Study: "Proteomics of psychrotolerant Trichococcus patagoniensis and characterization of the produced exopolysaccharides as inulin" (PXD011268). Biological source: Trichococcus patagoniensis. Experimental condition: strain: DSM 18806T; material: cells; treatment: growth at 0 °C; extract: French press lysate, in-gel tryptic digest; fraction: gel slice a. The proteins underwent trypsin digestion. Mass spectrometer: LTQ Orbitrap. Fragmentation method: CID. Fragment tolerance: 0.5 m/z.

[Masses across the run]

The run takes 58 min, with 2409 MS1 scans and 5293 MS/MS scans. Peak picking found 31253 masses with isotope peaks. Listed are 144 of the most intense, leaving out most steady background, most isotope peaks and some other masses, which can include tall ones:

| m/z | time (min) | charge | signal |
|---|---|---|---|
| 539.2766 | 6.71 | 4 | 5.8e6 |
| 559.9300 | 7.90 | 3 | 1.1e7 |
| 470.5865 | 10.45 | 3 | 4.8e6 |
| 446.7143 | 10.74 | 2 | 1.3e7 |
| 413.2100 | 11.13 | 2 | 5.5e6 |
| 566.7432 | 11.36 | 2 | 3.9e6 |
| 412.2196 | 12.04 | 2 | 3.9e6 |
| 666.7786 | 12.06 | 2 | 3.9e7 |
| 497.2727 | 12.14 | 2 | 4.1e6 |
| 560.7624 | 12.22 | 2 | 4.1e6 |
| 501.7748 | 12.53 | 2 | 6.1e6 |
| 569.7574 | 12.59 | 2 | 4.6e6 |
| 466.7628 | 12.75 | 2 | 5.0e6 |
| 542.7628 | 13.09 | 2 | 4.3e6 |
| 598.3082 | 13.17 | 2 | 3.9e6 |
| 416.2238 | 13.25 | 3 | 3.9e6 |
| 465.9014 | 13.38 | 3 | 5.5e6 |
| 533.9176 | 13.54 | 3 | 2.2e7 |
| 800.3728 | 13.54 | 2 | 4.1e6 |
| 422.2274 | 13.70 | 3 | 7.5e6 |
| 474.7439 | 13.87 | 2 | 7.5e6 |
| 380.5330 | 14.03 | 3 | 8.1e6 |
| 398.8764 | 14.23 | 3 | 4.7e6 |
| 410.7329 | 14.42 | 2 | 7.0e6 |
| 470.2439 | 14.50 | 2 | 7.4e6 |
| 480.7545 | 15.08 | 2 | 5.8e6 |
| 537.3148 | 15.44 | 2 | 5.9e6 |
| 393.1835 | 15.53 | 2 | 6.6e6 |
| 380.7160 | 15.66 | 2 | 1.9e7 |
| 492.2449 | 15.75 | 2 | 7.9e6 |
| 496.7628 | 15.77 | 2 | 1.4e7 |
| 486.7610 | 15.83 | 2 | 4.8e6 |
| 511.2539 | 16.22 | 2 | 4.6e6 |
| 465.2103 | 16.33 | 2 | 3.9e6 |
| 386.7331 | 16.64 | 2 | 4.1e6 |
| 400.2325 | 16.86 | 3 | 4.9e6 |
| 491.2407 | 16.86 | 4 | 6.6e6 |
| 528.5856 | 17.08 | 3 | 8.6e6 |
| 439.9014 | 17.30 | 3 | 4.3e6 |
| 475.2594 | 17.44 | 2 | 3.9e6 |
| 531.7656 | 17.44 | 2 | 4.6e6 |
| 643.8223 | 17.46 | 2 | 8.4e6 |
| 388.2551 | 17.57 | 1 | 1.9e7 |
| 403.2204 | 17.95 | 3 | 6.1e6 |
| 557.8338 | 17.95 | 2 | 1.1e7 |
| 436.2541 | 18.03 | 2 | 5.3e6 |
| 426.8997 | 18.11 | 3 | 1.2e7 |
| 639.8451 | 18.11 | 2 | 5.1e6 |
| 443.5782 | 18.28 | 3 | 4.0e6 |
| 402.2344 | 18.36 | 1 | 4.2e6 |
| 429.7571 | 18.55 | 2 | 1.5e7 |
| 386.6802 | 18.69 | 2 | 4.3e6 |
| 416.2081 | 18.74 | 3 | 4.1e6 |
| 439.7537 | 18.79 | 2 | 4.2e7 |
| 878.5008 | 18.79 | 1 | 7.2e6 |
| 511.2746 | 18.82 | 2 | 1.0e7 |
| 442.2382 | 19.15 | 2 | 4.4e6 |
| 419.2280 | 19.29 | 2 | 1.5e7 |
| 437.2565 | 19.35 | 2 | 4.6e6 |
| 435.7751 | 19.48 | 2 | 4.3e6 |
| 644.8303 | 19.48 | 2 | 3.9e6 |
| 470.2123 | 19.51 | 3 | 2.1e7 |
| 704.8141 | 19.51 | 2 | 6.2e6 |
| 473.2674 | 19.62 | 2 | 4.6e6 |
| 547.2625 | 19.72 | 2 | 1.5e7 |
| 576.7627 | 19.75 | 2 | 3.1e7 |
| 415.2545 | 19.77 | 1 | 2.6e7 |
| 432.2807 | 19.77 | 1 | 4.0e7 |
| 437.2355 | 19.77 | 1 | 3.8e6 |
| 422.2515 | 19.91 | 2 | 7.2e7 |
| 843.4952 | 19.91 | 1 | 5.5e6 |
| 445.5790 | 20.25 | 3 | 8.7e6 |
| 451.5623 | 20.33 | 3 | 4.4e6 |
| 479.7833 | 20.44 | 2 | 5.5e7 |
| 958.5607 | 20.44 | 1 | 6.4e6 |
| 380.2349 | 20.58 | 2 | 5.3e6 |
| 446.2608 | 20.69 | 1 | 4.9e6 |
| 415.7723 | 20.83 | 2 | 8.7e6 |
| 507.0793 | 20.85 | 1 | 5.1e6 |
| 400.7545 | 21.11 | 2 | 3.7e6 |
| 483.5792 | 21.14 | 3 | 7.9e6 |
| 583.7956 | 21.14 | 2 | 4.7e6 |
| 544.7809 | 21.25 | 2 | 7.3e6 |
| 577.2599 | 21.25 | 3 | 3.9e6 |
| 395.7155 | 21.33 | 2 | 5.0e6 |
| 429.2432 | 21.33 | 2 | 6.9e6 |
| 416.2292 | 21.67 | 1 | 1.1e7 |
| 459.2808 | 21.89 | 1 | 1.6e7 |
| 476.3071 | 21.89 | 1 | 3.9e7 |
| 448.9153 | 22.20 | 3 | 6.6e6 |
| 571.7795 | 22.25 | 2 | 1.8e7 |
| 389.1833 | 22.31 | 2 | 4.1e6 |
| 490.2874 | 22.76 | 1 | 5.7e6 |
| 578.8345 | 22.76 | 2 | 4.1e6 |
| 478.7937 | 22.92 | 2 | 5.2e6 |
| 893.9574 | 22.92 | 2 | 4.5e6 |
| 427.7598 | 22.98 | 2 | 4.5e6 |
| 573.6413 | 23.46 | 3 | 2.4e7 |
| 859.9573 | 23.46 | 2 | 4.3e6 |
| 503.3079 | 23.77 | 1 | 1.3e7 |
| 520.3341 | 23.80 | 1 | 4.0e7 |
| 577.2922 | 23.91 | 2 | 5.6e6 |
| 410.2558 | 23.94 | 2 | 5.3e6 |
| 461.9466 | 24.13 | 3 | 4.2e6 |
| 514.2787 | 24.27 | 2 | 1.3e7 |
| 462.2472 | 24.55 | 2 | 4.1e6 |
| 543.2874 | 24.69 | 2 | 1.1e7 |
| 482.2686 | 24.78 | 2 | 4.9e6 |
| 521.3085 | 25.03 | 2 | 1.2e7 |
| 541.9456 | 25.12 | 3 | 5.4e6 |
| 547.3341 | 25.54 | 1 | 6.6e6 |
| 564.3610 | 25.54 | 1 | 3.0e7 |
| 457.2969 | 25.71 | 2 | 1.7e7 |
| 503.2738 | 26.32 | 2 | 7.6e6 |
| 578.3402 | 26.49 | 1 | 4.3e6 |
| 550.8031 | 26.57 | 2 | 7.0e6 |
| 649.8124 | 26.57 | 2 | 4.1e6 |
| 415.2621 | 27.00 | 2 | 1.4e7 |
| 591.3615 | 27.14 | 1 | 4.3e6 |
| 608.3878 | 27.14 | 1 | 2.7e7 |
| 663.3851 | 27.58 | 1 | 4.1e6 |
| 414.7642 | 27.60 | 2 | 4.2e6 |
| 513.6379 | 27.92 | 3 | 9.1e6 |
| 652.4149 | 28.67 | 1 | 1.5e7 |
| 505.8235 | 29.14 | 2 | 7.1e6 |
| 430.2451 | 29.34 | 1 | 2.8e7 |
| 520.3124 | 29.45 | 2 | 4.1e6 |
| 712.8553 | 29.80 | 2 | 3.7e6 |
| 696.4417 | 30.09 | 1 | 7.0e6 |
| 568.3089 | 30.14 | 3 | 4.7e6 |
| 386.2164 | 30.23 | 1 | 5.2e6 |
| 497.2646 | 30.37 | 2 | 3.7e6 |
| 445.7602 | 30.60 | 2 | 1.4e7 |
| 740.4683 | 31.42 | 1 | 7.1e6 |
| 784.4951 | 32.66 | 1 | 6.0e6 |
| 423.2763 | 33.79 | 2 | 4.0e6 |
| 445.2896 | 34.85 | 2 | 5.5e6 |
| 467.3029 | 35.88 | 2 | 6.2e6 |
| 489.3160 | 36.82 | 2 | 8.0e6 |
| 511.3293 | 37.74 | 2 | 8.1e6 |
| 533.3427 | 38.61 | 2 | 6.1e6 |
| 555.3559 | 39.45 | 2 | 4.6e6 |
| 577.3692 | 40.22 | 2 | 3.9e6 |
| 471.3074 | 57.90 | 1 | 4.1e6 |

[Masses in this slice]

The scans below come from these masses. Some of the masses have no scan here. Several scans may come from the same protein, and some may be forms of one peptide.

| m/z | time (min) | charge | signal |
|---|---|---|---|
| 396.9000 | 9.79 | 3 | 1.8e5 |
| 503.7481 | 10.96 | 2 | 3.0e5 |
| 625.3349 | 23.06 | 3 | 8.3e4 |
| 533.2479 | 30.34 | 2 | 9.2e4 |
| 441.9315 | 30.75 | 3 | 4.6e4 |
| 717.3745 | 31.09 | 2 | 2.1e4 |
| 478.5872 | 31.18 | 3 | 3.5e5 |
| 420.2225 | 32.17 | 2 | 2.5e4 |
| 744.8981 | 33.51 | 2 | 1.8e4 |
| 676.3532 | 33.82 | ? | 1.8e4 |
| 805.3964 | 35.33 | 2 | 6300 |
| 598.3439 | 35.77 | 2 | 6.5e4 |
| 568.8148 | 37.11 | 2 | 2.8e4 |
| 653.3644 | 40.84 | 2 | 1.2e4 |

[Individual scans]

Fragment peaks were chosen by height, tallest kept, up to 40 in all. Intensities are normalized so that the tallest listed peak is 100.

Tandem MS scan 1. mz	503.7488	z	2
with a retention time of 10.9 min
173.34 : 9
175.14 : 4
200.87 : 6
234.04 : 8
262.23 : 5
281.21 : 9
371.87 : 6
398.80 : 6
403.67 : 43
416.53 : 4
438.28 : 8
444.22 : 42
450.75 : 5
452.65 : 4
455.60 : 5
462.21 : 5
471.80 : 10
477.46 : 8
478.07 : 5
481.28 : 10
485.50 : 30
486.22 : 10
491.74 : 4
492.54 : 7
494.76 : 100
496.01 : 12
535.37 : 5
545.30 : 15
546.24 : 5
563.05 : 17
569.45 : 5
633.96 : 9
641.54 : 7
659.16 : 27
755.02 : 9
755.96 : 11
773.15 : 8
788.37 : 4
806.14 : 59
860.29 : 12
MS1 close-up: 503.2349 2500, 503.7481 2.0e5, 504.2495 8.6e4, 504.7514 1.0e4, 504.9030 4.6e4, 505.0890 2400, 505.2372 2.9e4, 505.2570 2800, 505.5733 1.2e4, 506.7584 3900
Ranked matches: {"AEM[Oxidation]NTPLSK": "99%"}
Protein: Valine--tRNA ligase (valS, A0A2T5IR62)
Peaks accounted for: 234.04 y2; 444.22 y4; 545.30 y5; 659.16 y6; 806.14 y7; 403.67 y7^2+; 200.87 b2; 462.21 b4; 563.05 b5; 773.15 b7; 860.29 b8; 788.37 y7-18; 494.76 precursor-18^2+; 546.24 y5 M+1

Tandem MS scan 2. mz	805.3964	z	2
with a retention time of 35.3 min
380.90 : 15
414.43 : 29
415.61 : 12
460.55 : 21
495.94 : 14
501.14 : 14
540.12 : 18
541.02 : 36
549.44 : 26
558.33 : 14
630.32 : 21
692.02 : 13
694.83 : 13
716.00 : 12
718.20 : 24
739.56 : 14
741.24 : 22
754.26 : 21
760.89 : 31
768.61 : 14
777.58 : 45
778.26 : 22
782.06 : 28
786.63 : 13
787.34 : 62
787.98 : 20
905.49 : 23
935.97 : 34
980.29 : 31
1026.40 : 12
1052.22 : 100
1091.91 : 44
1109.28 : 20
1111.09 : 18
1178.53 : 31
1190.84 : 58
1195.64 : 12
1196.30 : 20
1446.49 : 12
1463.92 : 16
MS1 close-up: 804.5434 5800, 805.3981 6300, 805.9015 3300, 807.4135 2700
Ranked matches: {"ADTNGVFQFESPGIK": "99%"}
Protein: DNA polymerase III subunit alpha (C8U37_10751, A0A2T5ILI2)
Peaks accounted for: 414.43 y4; 501.14 y5; 630.32 y6; 777.58 y7; 905.49 y8; 1052.22 y9; 558.33 b6; 980.29 b9; 1109.28 b10; 1196.30 b11; 760.89 y14-18^2+; 540.12 b6-18; 541.02 b6-17; 1178.53 b11-18; 1446.49 b14-17

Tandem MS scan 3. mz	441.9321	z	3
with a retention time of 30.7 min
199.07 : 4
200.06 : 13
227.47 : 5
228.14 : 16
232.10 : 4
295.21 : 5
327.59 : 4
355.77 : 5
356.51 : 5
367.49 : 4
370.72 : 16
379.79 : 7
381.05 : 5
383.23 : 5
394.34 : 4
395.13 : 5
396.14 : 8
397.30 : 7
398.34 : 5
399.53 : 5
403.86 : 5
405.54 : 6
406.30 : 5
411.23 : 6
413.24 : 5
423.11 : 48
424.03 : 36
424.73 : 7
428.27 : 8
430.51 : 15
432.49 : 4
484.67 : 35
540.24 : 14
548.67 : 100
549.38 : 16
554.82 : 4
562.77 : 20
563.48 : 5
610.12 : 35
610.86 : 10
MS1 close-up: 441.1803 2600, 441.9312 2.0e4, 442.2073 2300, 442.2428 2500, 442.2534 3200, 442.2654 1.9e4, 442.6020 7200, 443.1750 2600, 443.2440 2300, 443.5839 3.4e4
Ranked matches: {"NLQIDPNLLRK": "65%", "something unlisted": "35%"}
Protein: ATP-dependent Clp protease ATP-binding subunit ClpC (C8U37_12244, A0A2T5IC84), if the peptide is right
Peaks accounted for: 370.72 y6^2+; 428.27 y7^2+; 484.67 y8^2+; 548.67 y9^2+; 228.14 b2; 200.06 a2

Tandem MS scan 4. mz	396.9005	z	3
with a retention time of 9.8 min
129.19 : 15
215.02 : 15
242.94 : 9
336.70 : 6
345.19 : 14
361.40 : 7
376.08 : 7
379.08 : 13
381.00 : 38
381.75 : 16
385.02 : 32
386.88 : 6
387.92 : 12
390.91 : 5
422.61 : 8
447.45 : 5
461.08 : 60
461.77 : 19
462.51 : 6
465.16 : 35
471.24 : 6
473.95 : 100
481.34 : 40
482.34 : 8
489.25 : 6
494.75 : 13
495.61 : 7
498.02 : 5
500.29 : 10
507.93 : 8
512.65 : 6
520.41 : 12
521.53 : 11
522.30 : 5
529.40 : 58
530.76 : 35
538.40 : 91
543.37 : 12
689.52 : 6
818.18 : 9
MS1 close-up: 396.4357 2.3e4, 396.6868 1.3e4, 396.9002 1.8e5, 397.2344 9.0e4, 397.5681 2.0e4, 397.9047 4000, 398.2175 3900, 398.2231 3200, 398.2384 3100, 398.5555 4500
Ranked matches: {"LEKEAEKLTK": "98%"}
Protein: Valine--tRNA ligase (valS, A0A2T5IR62)
Peaks accounted for: 489.25 y4; 689.52 y6; 345.19 y6^2+; 818.18 y7; 473.95 y8^2+; 538.40 y9^2+; 242.94 b2; 500.29 b4; 512.65 b9-18^2+; 215.02 a2; 390.91 precursor-18^3+

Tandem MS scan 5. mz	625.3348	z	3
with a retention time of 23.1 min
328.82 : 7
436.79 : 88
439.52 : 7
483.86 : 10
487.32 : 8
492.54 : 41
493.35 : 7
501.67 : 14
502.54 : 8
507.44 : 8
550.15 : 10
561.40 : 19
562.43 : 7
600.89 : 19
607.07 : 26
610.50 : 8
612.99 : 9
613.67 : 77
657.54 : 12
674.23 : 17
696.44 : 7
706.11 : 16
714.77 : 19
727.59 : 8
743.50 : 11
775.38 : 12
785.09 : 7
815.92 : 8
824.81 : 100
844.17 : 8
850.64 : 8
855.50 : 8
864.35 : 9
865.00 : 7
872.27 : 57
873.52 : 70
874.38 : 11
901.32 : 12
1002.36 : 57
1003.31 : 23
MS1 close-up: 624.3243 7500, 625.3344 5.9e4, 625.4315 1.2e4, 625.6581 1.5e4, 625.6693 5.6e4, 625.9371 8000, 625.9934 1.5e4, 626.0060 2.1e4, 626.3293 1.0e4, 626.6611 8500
Ranked matches: {"KTEKVEEGTPTLDSLAR": "99%"}
Protein: ATP-dependent Clp protease ATP-binding subunit ClpC (C8U37_12244, A0A2T5IC84)
Peaks accounted for: 674.23 y6; 775.38 y7; 872.27 y8; 436.79 y8^2+; 873.52 y16^2+; 844.17 b7; 901.32 b8; 1002.36 b9; 501.67 b9^2+; 550.15 b10^2+; 600.89 b11^2+; 657.54 b12^2+; 714.77 b13^2+; 850.64 b16^2+; 864.35 y16-18^2+; 492.54 b9-18^2+; 487.32 y9^2+ or b4; 561.40 y5 or b16-18^3+; 1003.31 b9 M+1

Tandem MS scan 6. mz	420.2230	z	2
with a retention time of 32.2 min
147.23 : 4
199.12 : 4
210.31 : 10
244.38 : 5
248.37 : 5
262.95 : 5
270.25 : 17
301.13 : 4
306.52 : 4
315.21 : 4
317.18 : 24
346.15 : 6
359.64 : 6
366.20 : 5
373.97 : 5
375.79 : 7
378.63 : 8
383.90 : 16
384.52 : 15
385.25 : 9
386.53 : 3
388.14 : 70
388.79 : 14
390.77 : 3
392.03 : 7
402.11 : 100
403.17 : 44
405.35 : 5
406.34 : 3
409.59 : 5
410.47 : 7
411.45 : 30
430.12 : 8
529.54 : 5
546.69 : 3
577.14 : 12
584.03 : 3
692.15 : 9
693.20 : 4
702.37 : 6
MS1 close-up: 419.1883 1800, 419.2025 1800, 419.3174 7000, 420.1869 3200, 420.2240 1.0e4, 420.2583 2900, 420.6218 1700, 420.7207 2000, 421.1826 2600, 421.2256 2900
Ranked matches: {"M[Oxidation]DFLGLK": "99%"}
Protein: DNA polymerase III subunit alpha (C8U37_10751, A0A2T5ILI2)
Peaks accounted for: 317.18 y3; 430.12 y4; 577.14 y5; 692.15 y6; 262.95 b2; 392.03 b3-18

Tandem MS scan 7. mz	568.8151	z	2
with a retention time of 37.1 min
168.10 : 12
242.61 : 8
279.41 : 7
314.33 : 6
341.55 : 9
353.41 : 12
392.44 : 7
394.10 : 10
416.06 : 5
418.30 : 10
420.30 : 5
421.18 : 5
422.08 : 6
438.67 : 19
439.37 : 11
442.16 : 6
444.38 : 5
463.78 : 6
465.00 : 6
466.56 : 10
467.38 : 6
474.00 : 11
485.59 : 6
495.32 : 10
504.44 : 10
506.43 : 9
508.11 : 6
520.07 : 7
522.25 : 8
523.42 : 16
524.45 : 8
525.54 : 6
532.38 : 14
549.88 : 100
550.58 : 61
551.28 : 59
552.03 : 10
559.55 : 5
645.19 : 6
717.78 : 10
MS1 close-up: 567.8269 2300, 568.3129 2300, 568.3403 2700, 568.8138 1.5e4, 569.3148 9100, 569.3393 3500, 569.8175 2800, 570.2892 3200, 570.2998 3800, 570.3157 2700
Ranked matches: unknown

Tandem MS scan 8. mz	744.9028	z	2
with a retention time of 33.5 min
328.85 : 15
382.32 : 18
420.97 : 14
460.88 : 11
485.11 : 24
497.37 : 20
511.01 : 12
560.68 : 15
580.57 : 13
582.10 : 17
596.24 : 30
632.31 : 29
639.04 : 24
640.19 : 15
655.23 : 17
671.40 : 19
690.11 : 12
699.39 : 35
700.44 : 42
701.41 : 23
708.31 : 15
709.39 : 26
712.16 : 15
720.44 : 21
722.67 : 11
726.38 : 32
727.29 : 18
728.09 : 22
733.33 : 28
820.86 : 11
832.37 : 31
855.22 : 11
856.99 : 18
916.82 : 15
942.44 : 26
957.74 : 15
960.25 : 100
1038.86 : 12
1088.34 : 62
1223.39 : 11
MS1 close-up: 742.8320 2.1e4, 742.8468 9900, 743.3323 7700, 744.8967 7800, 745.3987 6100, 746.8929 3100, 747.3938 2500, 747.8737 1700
Ranked matches: {"EASLQQVTAEIATK": "90%"}
Protein: Chromosome partition protein Smc (smc, A0A2T5IAD7)
Peaks accounted for: 632.31 y6; 733.33 y7; 832.37 y8; 960.25 y9; 1088.34 y10; 942.44 y9-18; 511.01 b5-18; 639.04 b6-18; 1223.39 b12-18

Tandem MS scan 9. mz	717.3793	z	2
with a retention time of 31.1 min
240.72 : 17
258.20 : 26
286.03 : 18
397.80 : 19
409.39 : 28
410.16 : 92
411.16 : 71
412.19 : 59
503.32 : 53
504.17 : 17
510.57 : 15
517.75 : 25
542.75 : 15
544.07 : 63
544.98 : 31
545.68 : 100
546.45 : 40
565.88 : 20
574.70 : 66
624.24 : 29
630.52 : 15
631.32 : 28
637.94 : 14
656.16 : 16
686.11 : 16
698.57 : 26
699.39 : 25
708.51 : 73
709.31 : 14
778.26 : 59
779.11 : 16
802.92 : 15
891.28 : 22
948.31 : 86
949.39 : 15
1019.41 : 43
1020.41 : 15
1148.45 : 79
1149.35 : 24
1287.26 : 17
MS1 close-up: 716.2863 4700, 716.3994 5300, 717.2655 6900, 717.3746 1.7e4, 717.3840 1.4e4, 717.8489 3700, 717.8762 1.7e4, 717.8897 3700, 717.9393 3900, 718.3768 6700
Ranked matches: {"WVEAGLFKPSGDK": "99%"}
Protein: Valine--tRNA ligase (valS, A0A2T5IR62)
Peaks accounted for: 503.32 y5; 631.32 y6; 778.26 y7; 891.28 y8; 948.31 y9; 1019.41 y10; 510.57 y10^2+; 1148.45 y11; 574.70 y11^2+; 624.24 y12^2+; 286.03 b2; 656.16 b6; 565.88 y11-18^2+; 258.20 a2; 708.51 precursor-18^2+; 504.17 y5 M+1; 779.11 y7 M+1; 949.39 y9 M+1; 1020.41 y10 M+1; 1149.35 y11 M+1

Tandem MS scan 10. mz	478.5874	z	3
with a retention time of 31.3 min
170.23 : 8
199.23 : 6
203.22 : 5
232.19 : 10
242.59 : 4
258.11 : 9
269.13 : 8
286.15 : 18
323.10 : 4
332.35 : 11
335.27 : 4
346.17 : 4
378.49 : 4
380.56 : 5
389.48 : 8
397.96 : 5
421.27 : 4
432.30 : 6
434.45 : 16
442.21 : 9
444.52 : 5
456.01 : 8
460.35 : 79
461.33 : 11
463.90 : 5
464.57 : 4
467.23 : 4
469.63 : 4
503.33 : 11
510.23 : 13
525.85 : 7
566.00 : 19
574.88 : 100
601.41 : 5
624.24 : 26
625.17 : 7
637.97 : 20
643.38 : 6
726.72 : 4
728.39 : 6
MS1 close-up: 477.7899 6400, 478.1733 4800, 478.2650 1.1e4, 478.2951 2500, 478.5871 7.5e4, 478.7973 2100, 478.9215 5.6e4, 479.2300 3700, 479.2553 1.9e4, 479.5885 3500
Same neutral mass as scan 9, in a different charge state and at about the same time. Recurring here: scan 9's b2, y5, y10^2+, y11^2+ and y12^2+.
Ranked matches: {"WVEAGLFKPSGDK": "99%"}
Protein: Valine--tRNA ligase (valS, A0A2T5IR62)
Peaks accounted for: 503.33 y5; 510.23 y10^2+; 574.88 y11^2+; 624.24 y12^2+; 286.15 b2; 566.00 y11-18^2+; 258.11 a2

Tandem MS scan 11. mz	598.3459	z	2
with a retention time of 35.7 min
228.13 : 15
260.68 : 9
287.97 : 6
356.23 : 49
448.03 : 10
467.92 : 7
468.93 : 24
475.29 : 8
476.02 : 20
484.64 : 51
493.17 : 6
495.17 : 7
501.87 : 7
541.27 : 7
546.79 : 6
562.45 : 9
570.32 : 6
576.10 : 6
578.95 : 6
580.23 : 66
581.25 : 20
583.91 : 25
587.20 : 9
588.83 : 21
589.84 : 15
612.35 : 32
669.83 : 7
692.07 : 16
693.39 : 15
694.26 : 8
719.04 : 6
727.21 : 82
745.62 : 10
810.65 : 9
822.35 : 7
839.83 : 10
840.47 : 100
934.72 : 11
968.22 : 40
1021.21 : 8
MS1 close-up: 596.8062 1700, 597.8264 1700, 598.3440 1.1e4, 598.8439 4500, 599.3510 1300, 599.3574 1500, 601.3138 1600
Ranked matches: {"NLQIDPNLLR": "99%"}
Protein: ATP-dependent Clp protease ATP-binding subunit ClpC (C8U37_12244, A0A2T5IC84)
Peaks accounted for: 287.97 y2; 612.35 y5; 727.21 y6; 840.47 y7; 968.22 y8; 484.64 y8^2+; 541.27 y9^2+; 228.13 b2; 356.23 b3; 468.93 b4; 583.91 b5; 1021.21 b9; 822.35 y7-18

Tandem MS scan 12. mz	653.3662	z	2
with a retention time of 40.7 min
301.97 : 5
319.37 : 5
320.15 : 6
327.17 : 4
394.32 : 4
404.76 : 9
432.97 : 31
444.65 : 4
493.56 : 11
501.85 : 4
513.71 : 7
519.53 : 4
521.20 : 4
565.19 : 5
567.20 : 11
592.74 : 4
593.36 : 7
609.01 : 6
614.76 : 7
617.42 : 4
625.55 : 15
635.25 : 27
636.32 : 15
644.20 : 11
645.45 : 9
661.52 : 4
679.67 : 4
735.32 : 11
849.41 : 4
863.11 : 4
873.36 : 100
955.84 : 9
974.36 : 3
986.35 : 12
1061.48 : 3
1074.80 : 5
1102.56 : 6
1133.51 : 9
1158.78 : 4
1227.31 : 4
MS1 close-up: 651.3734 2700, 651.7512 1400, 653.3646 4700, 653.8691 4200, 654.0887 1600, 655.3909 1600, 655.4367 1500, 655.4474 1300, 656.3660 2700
Ranked matches: {"ATFLPMTVIQGK": "99%"}
Protein: Chromosome partition protein Smc (smc, A0A2T5IAD7)
Peaks accounted for: 645.45 y6; 873.36 y8; 986.35 y9; 493.56 y9^2+; 1133.51 y10; 567.20 y10^2+; 320.15 b3; 432.97 b4; 974.36 b9; 1102.56 b10; 301.97 b3-18; 644.20 precursor-18^2+

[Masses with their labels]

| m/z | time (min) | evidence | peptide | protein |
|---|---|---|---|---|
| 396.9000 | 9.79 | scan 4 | LEKEAEKLTK | valS |
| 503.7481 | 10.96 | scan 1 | AEM[Oxidation]NTPLSK | valS |
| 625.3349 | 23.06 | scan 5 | KTEKVEEGTPTLDSLAR | ATP-dependent Clp protease ATP-binding subunit ClpC (A0A2T5IC84) |
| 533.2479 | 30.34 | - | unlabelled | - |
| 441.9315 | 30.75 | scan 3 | NLQIDPNLLRK (uncertain) | ATP-dependent Clp protease ATP-binding subunit ClpC (A0A2T5IC84), if the peptide is right |
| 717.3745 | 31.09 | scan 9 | WVEAGLFKPSGDK | valS |
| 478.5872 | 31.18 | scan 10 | WVEAGLFKPSGDK | valS |
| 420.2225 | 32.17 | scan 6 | M[Oxidation]DFLGLK | DNA polymerase III subunit alpha (A0A2T5ILI2) |
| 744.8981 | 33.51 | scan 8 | EASLQQVTAEIATK | smc |
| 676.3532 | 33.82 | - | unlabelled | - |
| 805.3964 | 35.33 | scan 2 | ADTNGVFQFESPGIK | DNA polymerase III subunit alpha (A0A2T5ILI2) |
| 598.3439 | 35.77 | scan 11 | NLQIDPNLLR | ATP-dependent Clp protease ATP-binding subunit ClpC (A0A2T5IC84) |
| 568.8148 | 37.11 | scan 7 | unlabelled | - |
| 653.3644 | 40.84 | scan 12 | ATFLPMTVIQGK | smc |

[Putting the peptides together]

- Scans 1, 4, 9 and 10: 3 peptides of Valine--tRNA ligase (valS, A0A2T5IR62). These scans cover residues 24-36, 741-749 and 821-830 of its 882 residues.
- Scans 2 and 6: 2 peptides of DNA polymerase III subunit alpha (C8U37_10751, A0A2T5ILI2). These scans cover residues 536-542 and 581-595 of its 1112 residues.
- Scans 5 and 11: 2 peptides of ATP-dependent Clp protease ATP-binding subunit ClpC (C8U37_12244, A0A2T5IC84). These scans cover residues 128-137 and 159-175 of its 828 residues. Scan 3 may belong here too.
- Scans 8 and 12: 2 peptides of Chromosome partition protein Smc (smc, A0A2T5IAD7). These scans cover residues 572-583 and 733-746 of its 1186 residues.